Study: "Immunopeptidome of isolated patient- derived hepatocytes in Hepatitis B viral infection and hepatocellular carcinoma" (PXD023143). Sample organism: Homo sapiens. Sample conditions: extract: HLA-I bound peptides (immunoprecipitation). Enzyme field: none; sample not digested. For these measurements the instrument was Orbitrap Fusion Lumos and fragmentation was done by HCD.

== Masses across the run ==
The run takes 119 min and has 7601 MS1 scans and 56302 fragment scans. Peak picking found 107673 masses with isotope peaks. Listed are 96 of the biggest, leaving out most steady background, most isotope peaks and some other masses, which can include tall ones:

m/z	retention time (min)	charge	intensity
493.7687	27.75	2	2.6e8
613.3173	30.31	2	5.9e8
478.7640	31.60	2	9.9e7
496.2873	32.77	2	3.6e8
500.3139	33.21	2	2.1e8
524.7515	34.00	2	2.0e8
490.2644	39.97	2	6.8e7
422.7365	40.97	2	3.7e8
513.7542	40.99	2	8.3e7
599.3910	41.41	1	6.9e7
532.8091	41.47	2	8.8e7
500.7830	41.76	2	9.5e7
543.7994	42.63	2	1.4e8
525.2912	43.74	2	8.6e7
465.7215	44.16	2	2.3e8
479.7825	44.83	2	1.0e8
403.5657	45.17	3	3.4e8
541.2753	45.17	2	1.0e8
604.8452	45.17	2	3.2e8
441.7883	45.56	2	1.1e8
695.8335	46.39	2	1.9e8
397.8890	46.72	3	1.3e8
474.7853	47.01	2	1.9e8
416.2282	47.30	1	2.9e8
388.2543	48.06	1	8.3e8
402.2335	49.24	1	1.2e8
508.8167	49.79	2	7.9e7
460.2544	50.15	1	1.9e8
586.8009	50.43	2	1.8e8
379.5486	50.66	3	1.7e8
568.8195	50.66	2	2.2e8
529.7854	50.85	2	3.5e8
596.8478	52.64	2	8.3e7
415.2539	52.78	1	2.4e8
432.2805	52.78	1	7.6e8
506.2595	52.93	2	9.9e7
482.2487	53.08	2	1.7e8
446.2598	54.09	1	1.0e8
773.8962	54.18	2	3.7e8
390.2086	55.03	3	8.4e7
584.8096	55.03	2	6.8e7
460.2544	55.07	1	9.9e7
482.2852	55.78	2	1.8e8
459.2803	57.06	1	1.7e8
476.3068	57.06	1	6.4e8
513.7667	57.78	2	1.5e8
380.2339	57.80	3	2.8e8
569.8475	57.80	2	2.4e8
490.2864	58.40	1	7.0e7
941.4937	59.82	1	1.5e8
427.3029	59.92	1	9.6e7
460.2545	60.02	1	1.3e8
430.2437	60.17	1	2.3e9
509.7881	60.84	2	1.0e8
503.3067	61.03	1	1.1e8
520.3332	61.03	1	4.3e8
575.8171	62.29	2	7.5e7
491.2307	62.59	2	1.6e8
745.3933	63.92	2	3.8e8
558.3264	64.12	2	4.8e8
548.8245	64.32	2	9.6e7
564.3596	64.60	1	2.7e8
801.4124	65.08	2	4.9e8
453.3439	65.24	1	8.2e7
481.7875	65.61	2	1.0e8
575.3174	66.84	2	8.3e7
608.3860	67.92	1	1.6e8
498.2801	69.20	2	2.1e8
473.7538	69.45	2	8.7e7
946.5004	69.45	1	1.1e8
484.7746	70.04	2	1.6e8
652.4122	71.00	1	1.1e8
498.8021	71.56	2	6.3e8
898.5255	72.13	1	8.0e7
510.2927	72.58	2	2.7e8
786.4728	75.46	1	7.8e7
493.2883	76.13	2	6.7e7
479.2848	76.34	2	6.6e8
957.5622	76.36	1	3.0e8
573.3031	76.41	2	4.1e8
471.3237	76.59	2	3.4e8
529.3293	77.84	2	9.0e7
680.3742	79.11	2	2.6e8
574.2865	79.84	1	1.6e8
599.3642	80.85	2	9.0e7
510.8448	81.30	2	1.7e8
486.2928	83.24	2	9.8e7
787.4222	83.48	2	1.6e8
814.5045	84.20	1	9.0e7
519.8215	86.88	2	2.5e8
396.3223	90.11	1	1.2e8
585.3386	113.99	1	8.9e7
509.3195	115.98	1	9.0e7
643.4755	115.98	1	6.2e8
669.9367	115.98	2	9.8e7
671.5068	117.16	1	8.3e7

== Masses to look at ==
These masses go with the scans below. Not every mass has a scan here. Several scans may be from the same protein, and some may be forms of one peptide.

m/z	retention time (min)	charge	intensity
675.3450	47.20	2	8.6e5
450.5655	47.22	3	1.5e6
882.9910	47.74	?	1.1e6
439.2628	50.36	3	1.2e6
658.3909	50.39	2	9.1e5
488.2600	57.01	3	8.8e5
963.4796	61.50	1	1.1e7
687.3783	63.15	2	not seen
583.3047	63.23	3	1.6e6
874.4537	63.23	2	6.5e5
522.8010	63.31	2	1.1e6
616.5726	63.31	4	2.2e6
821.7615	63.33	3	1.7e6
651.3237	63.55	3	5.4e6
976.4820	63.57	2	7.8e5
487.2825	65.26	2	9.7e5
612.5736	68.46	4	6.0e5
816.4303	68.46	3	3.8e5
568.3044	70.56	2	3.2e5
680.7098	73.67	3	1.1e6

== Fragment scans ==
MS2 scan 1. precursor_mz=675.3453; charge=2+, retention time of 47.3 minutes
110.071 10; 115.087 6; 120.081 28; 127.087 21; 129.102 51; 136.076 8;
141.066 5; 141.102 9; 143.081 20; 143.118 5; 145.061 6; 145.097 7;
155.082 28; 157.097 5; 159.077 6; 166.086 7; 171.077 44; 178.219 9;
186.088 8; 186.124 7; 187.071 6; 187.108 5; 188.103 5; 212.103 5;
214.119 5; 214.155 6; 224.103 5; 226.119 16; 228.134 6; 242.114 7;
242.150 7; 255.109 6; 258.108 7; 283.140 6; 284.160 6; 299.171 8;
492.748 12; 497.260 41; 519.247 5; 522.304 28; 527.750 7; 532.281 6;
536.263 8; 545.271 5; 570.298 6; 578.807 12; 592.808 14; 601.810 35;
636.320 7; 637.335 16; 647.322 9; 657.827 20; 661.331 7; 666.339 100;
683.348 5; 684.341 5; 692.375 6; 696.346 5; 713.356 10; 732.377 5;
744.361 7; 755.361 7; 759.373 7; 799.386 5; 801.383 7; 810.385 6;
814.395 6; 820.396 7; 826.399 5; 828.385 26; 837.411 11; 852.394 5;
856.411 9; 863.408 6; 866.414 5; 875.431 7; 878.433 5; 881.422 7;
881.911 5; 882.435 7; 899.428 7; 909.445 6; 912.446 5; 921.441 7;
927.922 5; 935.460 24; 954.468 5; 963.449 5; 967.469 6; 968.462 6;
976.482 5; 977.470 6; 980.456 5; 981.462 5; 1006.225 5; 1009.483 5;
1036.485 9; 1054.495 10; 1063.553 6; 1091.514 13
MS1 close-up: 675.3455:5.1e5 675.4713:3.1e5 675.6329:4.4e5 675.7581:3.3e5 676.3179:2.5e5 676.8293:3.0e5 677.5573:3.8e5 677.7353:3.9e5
Match: QIDRAEDRSIF [confident, 99%]
Source protein: Carbamoyl-phosphate synthase [ammonia], mitochondrial (CPS1, P31327)
Assignments:
120.08  immonium F
166.09  y1
214.16  a2
242.15  b2
492.75  b8++
497.26  y8++
522.30  y4
527.75  b9-NH3++
536.26  b9++
592.81  b10++
637.34  y5
666.34  precursor-H2O++
713.36  b6
828.39  b7
837.41  y7
967.47  b8-NH3
976.48  y8-NH3
1054.50  b9-NH3
1091.51  y9-NH3

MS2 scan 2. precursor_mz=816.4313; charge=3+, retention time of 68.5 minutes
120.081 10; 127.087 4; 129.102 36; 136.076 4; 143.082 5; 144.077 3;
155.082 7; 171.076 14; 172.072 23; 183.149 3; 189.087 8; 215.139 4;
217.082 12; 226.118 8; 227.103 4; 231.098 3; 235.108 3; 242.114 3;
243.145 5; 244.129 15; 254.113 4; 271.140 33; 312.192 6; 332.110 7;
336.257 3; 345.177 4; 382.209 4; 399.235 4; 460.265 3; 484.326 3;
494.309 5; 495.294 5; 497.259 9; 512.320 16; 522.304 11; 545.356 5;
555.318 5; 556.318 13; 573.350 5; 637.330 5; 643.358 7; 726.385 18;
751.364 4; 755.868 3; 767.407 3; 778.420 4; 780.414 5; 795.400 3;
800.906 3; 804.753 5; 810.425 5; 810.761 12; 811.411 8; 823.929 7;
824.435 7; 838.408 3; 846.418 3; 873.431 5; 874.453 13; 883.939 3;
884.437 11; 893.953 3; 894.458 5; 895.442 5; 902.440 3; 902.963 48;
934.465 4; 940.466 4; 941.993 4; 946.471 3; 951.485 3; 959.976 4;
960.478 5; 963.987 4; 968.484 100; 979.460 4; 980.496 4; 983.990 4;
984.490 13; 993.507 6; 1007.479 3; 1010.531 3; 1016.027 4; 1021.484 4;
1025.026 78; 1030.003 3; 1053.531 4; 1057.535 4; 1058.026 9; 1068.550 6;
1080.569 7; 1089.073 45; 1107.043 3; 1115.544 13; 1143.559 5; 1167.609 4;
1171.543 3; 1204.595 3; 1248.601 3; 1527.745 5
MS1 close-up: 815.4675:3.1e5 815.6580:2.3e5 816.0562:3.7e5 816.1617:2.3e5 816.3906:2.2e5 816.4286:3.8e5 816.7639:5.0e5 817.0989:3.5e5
Against scan 1, this peptide measures about 1097.60 Da heavier. Recurring here: that scan's y4, y5 and y8++.
Match: NGVKIMGTSPLQIDRAEDRSIF [confident, 99%]
Source protein: Carbamoyl-phosphate synthase [ammonia], mitochondrial (CPS1, P31327)
Assignments:
120.08  immonium F
144.08  a2
171.08  internal TS-H2O
172.07  b2
189.09  internal TS
243.15  a3
254.11  b3-NH3
271.14  b3
382.21  b4-NH3
399.24  b4
484.33  a5
494.31  b5-H2O
495.29  b5-NH3
497.26  y8++
512.32  b5
522.30  y4
637.33  y5
643.36  b6
726.39  y19+++
778.42  y21+++
780.41  y13++
810.43  precursor-H2O+++
810.76  precursor-NH3+++
823.93  y14++
824.44  y14++ iso1
874.45  y15++
893.95  y16-H2O++
894.46  y16-NH3++
902.96  y16++
959.98  y17-NH3++
960.48  y17-NH3++ iso1
968.48  y17++
993.51  y8
1016.03  y18-H2O++
1025.03  y18++
1089.07  y19++
1204.60  y10-NH3

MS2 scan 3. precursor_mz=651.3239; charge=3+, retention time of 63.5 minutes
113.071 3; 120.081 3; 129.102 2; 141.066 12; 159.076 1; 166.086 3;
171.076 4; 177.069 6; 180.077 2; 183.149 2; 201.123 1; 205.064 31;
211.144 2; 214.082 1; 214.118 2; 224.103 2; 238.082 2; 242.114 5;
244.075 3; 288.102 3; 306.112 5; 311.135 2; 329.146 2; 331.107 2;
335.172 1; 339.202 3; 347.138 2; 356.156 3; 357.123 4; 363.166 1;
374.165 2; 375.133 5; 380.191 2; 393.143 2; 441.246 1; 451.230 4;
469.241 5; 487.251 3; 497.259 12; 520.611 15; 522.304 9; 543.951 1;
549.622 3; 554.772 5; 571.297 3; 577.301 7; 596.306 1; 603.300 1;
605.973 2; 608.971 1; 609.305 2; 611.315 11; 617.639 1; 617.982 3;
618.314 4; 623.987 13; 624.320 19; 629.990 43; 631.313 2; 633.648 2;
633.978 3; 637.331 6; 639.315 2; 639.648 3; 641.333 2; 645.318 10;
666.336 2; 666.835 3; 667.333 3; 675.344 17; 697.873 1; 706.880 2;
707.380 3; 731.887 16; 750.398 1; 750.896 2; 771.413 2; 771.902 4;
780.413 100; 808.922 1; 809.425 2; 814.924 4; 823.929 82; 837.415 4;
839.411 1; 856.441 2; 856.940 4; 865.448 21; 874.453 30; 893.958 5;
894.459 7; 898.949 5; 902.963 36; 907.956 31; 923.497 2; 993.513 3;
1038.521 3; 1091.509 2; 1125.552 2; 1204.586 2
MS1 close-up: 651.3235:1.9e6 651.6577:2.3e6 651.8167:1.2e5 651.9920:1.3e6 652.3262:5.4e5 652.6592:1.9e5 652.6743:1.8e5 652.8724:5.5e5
Against scan 2, this peptide measures about 495.32 Da lighter. Recurring here: scan 2's y4, y5, y8, y8++, y13++, y14++, y15++ and y16++.
Match: M[Oxidation]GTSPLQIDRAEDRSIF [confident, 99%]
Source protein: Carbamoyl-phosphate synthase [ammonia], mitochondrial (CPS1, P31327)
Assignments:
120.08  immonium F
141.07  b2-CH4SO
159.08  internal GT
166.09  y1
177.07  a2
183.15  internal PL-CO
201.12  internal SI
205.06  b2
211.14  internal PL
242.11  b3-CH4SO
288.10  b3-H2O
306.11  b3
329.15  b4-CH4SO
339.20  internal PLQ
375.13  b4-H2O
393.14  b4
497.26  y8++
522.30  y4
549.62  y14+++
554.77  y9++
611.32  y10++
629.99  precursor-CH4SO+++
637.33  y5
645.32  precursor-H2O+++
666.34  y11-H2O++
666.84  y11-NH3++
667.33  y11-NH3++ iso1
675.34  y11++
731.89  y12++
771.41  y13-H2O++
771.90  y13-NH3++
780.41  y13++
814.92  y14-H2O++
823.93  y14++
837.42  y7
865.45  y15-H2O++
874.45  y15++
902.96  y16++
993.51  y8
1091.51  y9-NH3
1204.59  y10-NH3

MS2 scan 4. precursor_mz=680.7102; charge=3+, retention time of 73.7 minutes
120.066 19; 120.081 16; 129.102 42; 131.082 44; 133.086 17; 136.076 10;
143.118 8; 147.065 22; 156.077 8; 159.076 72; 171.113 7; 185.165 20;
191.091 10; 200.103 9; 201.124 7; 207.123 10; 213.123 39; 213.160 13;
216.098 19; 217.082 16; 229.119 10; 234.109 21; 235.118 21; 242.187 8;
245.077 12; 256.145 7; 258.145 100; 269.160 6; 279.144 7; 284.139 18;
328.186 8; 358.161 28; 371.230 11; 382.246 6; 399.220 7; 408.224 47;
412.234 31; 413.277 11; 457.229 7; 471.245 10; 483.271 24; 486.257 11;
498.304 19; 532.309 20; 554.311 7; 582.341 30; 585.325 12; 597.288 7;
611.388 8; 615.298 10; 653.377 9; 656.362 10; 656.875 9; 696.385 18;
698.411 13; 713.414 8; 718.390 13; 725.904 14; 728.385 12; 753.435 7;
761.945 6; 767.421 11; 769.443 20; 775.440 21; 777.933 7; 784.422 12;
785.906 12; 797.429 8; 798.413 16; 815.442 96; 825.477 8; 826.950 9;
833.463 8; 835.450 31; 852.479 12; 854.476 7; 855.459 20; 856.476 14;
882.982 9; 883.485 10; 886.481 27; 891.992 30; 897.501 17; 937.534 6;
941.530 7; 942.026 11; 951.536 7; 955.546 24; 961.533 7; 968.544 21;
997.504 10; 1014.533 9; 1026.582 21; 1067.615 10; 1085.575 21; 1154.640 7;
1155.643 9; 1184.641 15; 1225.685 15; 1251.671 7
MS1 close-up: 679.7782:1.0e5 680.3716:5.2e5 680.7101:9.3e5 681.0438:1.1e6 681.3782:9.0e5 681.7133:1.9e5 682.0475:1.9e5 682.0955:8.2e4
Match: SAVLDELKVAQAPWKAVNT [confident, 99%]
Source protein: Carbamoyl-phosphate synthase [ammonia], mitochondrial (CPS1, P31327)
Assignments:
120.07  y1
131.08  a2
143.12  internal AV-CO
159.08  b2
171.11  internal AV
185.17  internal VL-CO
200.10  internal AQ
201.12  internal LD-CO
213.16  internal VL
216.10  y2-H2O
217.08  y2-NH3
229.12  internal LD
234.11  y2
242.19  internal LK
245.08  internal DE
256.15  internal PW-CO
258.15  b3
284.14  internal PW
328.19  internal VLD
358.16  internal LDE
371.23  b4
399.22  y7-H2O++
408.22  y7++
412.23  internal PWK
457.23  internal VLDE
471.25  internal LDEL
483.27  internal APWK
486.26  b5
532.31  y5
582.34  internal PWKAV
597.29  b6-H2O
615.30  b6
656.88  y12++
696.39  internal PWKAVN
713.41  y13++
718.39  y6
728.39  b7
777.93  y14++
797.43  y7-H2O
798.41  y7-NH3
815.44  y7
835.45  y15++
854.48  b16++
856.48  b8
882.98  y16-H2O++
883.49  y16-NH3++
886.48  y8
891.99  y16++
937.53  b9-H2O
941.53  y17++
942.03  y17++ iso1
955.55  b9
997.50  y9-NH3
1014.53  y9
1026.58  b10
1085.58  y10
1154.64  b11
1155.64  b11 iso1
1184.64  y11
1225.69  b12

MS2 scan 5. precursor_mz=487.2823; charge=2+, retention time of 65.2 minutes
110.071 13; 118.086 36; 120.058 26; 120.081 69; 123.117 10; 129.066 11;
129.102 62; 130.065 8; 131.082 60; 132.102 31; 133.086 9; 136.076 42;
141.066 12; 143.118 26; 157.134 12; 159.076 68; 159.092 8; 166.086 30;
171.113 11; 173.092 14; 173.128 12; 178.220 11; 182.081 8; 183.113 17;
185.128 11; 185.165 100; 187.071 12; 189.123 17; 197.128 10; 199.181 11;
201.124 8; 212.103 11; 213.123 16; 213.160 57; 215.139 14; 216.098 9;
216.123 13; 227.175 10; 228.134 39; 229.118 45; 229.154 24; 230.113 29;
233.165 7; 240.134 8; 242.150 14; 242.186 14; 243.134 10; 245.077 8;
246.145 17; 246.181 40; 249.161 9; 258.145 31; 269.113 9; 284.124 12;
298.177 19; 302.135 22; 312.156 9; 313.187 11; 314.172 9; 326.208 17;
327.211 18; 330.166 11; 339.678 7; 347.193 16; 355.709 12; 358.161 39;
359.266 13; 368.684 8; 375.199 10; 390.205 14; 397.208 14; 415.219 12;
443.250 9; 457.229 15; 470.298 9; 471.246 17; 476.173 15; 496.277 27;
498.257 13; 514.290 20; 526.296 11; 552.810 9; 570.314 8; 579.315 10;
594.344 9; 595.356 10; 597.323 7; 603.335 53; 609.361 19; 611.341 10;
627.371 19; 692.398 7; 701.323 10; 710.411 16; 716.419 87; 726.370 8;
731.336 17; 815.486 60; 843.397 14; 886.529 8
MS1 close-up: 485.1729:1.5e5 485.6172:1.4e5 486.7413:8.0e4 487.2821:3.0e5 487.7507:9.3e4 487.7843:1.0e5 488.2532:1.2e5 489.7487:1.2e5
Compared with scan 4, this peptide measures about 1066.56 Da lighter. Shared peaks include scan 4's b2 and b3. Shifted by that mass: scan 4's y11 to 118.09 (y1 here).
Match: SAVLDELKV [confident, 99%]
Source protein: Carbamoyl-phosphate synthase [ammonia], mitochondrial (CPS1, P31327)
Assignments:
118.09  y1
131.08  a2
141.07  b2-H2O
159.08  b2
229.15  y2-NH3
240.13  b3-H2O
246.18  y2
258.15  b3
358.16  internal LDE
359.27  y3
457.23  internal VLDE
470.30  y4-H2O
471.25  internal LDEL
603.34  y5
716.42  y6
815.49  y7
886.53  y8

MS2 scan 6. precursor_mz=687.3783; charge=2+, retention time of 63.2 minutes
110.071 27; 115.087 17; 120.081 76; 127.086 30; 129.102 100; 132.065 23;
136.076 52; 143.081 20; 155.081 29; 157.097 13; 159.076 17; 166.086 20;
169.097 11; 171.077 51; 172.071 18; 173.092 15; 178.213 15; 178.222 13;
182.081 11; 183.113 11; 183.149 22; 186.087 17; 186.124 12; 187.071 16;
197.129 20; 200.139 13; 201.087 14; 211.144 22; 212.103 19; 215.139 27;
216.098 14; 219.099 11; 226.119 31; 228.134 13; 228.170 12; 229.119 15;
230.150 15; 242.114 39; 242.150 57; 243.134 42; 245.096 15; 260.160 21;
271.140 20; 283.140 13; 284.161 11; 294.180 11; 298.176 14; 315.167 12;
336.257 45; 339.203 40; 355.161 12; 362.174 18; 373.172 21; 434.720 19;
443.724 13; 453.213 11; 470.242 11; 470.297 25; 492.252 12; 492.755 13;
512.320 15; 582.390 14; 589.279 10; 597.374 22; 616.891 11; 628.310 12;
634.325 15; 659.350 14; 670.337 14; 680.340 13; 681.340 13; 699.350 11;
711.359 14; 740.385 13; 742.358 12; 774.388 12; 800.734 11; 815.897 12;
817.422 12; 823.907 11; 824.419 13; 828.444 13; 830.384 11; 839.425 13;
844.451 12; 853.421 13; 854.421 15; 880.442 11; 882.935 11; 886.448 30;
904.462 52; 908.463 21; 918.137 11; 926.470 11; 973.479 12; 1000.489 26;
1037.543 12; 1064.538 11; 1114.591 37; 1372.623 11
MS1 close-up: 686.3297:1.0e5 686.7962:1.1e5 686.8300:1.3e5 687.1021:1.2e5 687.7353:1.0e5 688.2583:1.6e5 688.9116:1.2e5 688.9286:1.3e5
Compared with scan 2, this peptide measures about 1073.53 Da lighter. Recurring here: scan 2's b2, b3 and b5.
Match: NGVKIM[Oxidation]GTSPLQI [confident, 99%]
Source protein: Carbamoyl-phosphate synthase [ammonia], mitochondrial (CPS1, P31327)
Assignments:
172.07  b2
242.15  y2-H2O
243.13  y2-NH3
260.16  y2
271.14  b3
443.72  b9-H2O++
470.30  y4
492.25  b10-H2O++
492.76  b10-H2O++ iso1
512.32  b5
659.35  b6
699.35  b7-NH3
817.42  b8
886.45  b9-H2O
904.46  b9
1114.59  b11

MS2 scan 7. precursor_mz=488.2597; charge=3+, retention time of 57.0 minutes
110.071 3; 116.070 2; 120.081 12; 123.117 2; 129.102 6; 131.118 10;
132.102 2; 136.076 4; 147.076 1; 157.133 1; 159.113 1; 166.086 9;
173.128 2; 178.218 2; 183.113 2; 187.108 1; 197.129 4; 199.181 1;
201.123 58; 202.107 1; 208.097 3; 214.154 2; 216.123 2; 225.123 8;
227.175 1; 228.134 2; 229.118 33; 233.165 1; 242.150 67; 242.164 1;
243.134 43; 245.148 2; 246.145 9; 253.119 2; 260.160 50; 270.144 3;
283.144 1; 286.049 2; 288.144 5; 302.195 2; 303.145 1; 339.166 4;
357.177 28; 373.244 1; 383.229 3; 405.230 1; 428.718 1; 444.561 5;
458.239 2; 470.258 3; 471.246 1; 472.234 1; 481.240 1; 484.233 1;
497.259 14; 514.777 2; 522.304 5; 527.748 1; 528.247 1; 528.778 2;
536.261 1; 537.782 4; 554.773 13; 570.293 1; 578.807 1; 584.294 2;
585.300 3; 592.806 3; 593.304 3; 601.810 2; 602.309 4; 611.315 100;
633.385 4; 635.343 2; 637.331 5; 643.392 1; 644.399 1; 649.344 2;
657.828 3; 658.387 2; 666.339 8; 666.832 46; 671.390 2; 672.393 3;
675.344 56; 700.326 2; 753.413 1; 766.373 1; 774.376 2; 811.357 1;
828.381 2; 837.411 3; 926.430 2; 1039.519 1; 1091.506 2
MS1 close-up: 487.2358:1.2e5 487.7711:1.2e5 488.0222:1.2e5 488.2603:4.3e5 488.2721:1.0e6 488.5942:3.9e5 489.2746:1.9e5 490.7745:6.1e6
Against scan 1, the neutral mass is about 113.08 Da heavier. Recurring here: scan 1's y1, y4, y5, y7 and y8++. Moved by the same mass, divided by the ion's charge: that scan's b9++ to 592.81 (b10++ here), b10++ to 649.34 (b11++ here).
Match: LQIDRAEDRSIF [confident, 99%]
Source protein: Carbamoyl-phosphate synthase [ammonia], mitochondrial (CPS1, P31327)
Assignments:
120.08  immonium F
166.09  y1
173.13  internal SI-CO
183.11  internal SI-H2O
201.12  internal SI
214.15  a2
225.12  b2-NH3
229.12  internal ID
242.15  b2
357.18  internal QID
470.26  b4
497.26  y8++
522.30  y4
554.77  y9++
584.29  b10-NH3++
592.81  b10++
593.30  b10++ iso1
602.31  y10-H2O++
611.32  y10++
637.33  y5
649.34  b11++
666.34  y11-H2O++
666.83  y11-NH3++
675.34  y11++
766.37  y6
837.41  y7
1091.51  y9-NH3

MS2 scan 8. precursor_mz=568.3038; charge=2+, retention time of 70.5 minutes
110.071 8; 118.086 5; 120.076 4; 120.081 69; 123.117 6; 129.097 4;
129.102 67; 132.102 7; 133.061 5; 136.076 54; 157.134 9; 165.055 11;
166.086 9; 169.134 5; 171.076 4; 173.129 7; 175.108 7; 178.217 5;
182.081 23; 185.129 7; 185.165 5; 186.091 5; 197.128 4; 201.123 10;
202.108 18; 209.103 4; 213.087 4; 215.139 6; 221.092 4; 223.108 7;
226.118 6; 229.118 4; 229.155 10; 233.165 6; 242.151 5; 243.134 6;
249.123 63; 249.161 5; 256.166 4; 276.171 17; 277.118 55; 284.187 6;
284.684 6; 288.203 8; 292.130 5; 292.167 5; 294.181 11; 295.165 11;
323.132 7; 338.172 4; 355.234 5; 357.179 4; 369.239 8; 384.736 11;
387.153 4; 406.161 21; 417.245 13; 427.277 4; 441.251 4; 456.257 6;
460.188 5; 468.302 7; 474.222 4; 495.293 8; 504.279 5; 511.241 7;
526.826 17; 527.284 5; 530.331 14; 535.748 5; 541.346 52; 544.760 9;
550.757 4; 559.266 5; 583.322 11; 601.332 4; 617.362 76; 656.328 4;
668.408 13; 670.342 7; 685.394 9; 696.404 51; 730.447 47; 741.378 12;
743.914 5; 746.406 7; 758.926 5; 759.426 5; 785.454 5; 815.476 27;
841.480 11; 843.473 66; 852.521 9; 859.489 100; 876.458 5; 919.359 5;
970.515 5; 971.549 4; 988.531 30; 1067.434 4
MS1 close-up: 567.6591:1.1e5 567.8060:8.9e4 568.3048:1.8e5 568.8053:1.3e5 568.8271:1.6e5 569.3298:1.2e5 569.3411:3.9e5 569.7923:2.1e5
Match: FEELSLERI [confident, 99%]
Source protein: Carbamoyl-phosphate synthase [ammonia], mitochondrial (CPS1, P31327)
Assignments:
120.08  immonium F
132.10  y1
249.12  a2
277.12  b2
288.20  y2
406.16  b3
417.25  y3
530.33  y4
617.36  y5
730.45  y6
841.48  y7-H2O
859.49  y7
970.52  y8-H2O
988.53  y8

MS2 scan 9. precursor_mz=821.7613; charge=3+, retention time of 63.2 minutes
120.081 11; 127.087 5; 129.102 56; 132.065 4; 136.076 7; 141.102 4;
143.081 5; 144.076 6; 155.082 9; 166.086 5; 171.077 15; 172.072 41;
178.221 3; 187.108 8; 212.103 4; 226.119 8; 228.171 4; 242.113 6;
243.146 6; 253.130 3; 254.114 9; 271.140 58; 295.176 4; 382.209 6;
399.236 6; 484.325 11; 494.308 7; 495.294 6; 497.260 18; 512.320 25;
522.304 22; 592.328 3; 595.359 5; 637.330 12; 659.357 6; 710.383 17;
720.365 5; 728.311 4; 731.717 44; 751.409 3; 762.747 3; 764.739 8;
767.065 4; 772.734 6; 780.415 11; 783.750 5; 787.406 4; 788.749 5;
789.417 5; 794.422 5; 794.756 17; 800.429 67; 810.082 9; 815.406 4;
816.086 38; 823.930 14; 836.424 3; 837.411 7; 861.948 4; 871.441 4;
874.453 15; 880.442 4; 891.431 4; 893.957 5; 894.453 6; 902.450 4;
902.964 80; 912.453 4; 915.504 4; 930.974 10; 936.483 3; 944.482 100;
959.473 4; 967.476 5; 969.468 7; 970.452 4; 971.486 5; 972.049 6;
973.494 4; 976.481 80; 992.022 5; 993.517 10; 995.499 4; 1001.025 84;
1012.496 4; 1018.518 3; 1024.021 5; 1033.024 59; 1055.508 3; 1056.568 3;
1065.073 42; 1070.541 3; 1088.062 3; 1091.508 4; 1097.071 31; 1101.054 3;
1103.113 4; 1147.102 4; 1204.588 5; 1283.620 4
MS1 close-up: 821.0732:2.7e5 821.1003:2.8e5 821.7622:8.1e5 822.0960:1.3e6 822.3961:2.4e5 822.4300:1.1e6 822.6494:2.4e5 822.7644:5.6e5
Compared with scan 2, the neutral mass is about 15.99 Da heavier. Recurring here: that scan's y4, y5, y8, y8++, y13++, y14++, y15++ and y16++. Shifted by that mass, divided by the ion's charge: that scan's b6 to 659.36, y17++ to 976.48, y18++ to 1033.02, y19++ to 1097.07, y19+++ to 731.72.
Match: NGVKIM[Oxidation]GTSPLQIDRAEDRSIF [confident, 99%]
Source protein: Carbamoyl-phosphate synthase [ammonia], mitochondrial (CPS1, P31327)
Assignments:
120.08  immonium F
144.08  a2
166.09  y1
172.07  b2
228.17  internal VK
243.15  a3
253.13  b3-H2O
254.11  b3-NH3
271.14  b3
382.21  b4-NH3
399.24  b4
484.33  a5
494.31  b5-H2O
495.29  b5-NH3
497.26  y8++
512.32  b5
522.30  y4
595.36  b6-CH4SO
637.33  y5
659.36  b6
731.72  y19+++
764.74  y20+++
780.42  y13++
783.75  y21+++
800.43  precursor-CH4SO+++
816.09  precursor-NH3+++
823.93  y14++
837.41  y7
874.45  y15++
893.96  y16-H2O++
894.45  y16-NH3++
902.96  y16++
944.48  y17-CH4SO++
967.48  y17-H2O++
971.49  b18++
976.48  y17++
993.52  y8
1001.03  y18-CH4SO++
1024.02  y18-H2O++
1033.02  y18++
1065.07  y19-CH4SO++
1088.06  y19-H2O++
1091.51  y9-NH3
1097.07  y19++
1204.59  y10-NH3

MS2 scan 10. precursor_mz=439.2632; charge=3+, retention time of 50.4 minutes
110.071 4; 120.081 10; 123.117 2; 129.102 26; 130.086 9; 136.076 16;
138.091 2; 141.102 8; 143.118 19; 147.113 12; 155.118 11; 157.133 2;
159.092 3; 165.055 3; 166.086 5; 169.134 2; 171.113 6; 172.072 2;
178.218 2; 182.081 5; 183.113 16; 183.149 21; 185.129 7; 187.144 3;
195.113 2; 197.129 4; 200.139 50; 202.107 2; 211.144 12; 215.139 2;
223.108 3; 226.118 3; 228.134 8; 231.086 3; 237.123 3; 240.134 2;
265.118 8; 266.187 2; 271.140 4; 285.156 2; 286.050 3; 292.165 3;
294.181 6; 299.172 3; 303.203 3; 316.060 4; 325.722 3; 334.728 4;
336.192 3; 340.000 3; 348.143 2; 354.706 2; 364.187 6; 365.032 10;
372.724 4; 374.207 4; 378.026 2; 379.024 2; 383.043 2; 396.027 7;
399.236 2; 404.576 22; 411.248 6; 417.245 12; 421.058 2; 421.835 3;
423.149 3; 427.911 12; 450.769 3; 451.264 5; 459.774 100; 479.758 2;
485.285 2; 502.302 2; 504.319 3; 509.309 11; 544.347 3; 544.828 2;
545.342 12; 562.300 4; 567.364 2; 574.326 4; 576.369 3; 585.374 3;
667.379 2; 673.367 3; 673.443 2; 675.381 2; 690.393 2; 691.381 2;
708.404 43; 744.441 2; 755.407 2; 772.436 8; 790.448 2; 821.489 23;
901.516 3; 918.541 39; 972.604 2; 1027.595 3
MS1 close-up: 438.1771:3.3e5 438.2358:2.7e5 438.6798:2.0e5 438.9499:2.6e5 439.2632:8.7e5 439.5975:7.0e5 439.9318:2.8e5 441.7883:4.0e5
Match: NLAVPLYKNGVK [confident, 99%]
Source protein: Carbamoyl-phosphate synthase [ammonia], mitochondrial (CPS1, P31327)
Assignments:
129.10  y1-H2O
130.09  y1-NH3
136.08  immonium Y
143.12  internal AV-CO
147.11  y1
157.13  internal LA-CO
169.13  internal VP-CO
171.11  internal AV
172.07  internal NG
183.15  internal PL-CO
185.13  internal LA
197.13  internal VP
200.14  a2
211.14  internal PL
228.13  b2
271.14  internal NGV
292.17  internal YK
299.17  b3
303.20  y3
354.71  y6++
374.21  internal PLY
399.24  y4-H2O
411.25  y7++
417.25  y4
451.26  y8-NH3++
459.77  y8++
502.30  internal PLYK
509.31  y9++
544.83  y10++
545.34  y5
673.37  internal PLYKNG
691.38  y6-NH3
708.40  y6
821.49  y7
901.52  y8-NH3
918.54  y8

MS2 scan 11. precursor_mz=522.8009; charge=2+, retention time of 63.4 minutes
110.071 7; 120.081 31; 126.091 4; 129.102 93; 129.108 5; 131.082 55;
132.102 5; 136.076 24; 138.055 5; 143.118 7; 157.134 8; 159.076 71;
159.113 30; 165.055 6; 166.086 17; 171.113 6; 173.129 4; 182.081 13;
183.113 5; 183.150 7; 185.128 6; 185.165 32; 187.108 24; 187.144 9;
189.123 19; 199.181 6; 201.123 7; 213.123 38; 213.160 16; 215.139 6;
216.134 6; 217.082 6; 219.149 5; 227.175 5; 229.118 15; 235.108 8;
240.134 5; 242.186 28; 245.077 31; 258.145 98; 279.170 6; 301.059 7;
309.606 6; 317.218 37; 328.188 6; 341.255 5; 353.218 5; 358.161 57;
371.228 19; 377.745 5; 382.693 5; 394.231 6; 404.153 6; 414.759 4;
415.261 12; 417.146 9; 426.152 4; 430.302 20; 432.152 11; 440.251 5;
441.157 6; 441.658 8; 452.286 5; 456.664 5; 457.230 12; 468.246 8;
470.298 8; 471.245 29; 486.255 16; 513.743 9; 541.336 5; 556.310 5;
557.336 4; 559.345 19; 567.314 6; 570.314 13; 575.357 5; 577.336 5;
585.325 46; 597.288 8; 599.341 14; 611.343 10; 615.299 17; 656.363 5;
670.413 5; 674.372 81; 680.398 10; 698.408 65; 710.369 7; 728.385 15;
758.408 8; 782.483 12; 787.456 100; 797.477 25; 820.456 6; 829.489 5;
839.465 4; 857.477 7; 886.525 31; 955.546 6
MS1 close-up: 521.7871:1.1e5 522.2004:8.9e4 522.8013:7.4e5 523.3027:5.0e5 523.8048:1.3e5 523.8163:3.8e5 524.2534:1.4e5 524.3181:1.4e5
Relative to scan 5, the neutral mass is about 71.04 Da heavier. Shared peaks include scan 5's b2 and b3. Shifted by that mass: that scan's y1 to 189.12 (y2 here), y2 to 317.22 (y3 here), y3 to 430.30 (y4 here), y5 to 674.37 (y6 here), y6 to 787.46 (y7 here).
Match: SAVLDELKVA [confident, 99%]
Source protein: Carbamoyl-phosphate synthase [ammonia], mitochondrial (CPS1, P31327)
Assignments:
131.08  a2
159.08  b2
171.11  y2-H2O
189.12  y2
240.13  b3-H2O
258.15  b3
317.22  y3
328.19  internal VLD
341.26  internal LKV
353.22  b4-H2O
358.16  internal LDE
371.23  b4
394.23  y7++
430.30  y4
457.23  internal VLDE
468.25  b5-H2O
470.30  internal ELKV
471.25  internal LDEL
486.26  b5
541.34  y5-H2O
559.35  y5
597.29  b6-H2O
615.30  b6
656.36  y6-H2O
674.37  y6
710.37  b7-H2O
728.39  b7
787.46  y7
886.53  y8
955.55  b9

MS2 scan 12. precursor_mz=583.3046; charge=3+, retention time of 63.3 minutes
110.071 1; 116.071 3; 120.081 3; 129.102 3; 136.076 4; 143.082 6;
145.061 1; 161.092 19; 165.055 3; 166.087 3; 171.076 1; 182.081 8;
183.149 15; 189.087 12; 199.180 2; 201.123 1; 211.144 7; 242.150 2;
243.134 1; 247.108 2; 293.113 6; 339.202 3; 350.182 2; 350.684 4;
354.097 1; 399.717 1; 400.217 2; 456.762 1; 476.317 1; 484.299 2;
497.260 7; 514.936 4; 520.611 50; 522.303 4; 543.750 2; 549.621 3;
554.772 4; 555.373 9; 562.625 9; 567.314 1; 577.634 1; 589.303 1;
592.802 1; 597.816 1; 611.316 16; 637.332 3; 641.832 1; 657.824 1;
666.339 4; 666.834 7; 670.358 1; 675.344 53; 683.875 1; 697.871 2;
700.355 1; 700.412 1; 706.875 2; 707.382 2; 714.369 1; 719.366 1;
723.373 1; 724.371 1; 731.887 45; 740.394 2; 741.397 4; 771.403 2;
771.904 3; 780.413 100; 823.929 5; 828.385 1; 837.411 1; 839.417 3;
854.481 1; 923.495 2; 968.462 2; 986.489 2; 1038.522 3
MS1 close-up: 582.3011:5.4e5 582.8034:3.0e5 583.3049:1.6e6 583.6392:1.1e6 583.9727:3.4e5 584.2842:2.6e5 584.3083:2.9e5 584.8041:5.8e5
Compared with scan 7, the neutral mass is about 285.13 Da heavier. Recurring here: scan 7's y1, y4, y5, y7, y8++, y9++, y10++ and y11++.
Match: TSPLQIDRAEDRSIF [confident, 99%]
Source protein: Carbamoyl-phosphate synthase [ammonia], mitochondrial (CPS1, P31327)
Assignments:
120.08  immonium F
161.09  a2
166.09  y1
171.08  b2-H2O
183.15  internal PL-CO
189.09  b2
201.12  internal SI
211.14  internal PL
242.15  internal LQ
339.20  internal PLQ
497.26  y8++
520.61  y13+++
522.30  y4
549.62  y14+++
554.77  y9++
567.31  internal PLQID
577.63  precursor-NH3+++
611.32  y10++
637.33  y5
666.34  y11-H2O++
666.83  y11-NH3++
675.34  y11++
723.37  y12-NH3++
731.89  y12++
771.40  y13-H2O++
771.90  y13-NH3++
780.41  y13++
823.93  y14++
837.41  y7

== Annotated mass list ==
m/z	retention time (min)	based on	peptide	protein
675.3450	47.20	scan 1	QIDRAEDRSIF	CPS1
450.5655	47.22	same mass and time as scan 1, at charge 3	QIDRAEDRSIF	CPS1
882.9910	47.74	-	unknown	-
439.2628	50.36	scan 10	NLAVPLYKNGVK	CPS1
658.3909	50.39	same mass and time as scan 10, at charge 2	NLAVPLYKNGVK	CPS1
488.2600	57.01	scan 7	LQIDRAEDRSIF	CPS1
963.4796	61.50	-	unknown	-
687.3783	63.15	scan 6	NGVKIM[Oxidation]GTSPLQI	CPS1
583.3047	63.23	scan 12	TSPLQIDRAEDRSIF	CPS1
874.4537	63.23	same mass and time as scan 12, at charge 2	TSPLQIDRAEDRSIF	CPS1
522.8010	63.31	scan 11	SAVLDELKVA	CPS1
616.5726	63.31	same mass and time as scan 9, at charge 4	NGVKIM[Oxidation]GTSPLQIDRAEDRSIF	CPS1
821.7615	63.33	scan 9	NGVKIM[Oxidation]GTSPLQIDRAEDRSIF	CPS1
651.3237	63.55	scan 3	M[Oxidation]GTSPLQIDRAEDRSIF	CPS1
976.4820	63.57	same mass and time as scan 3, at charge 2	M[Oxidation]GTSPLQIDRAEDRSIF	CPS1
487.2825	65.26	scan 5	SAVLDELKV	CPS1
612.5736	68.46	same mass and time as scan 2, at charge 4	NGVKIMGTSPLQIDRAEDRSIF	CPS1
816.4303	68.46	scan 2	NGVKIMGTSPLQIDRAEDRSIF	CPS1
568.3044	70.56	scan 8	FEELSLERI	CPS1
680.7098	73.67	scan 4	SAVLDELKVAQAPWKAVNT	CPS1

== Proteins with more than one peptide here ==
- Scans 1, 2, 3, 4, 5, 6, 7, 8, 9, 10, 11 and 12: 11 peptides of Carbamoyl-phosphate synthase [ammonia], mitochondrial (CPS1, P31327). These scans cover residues 1032-1040 and 1063-1111 of its 1500 residues.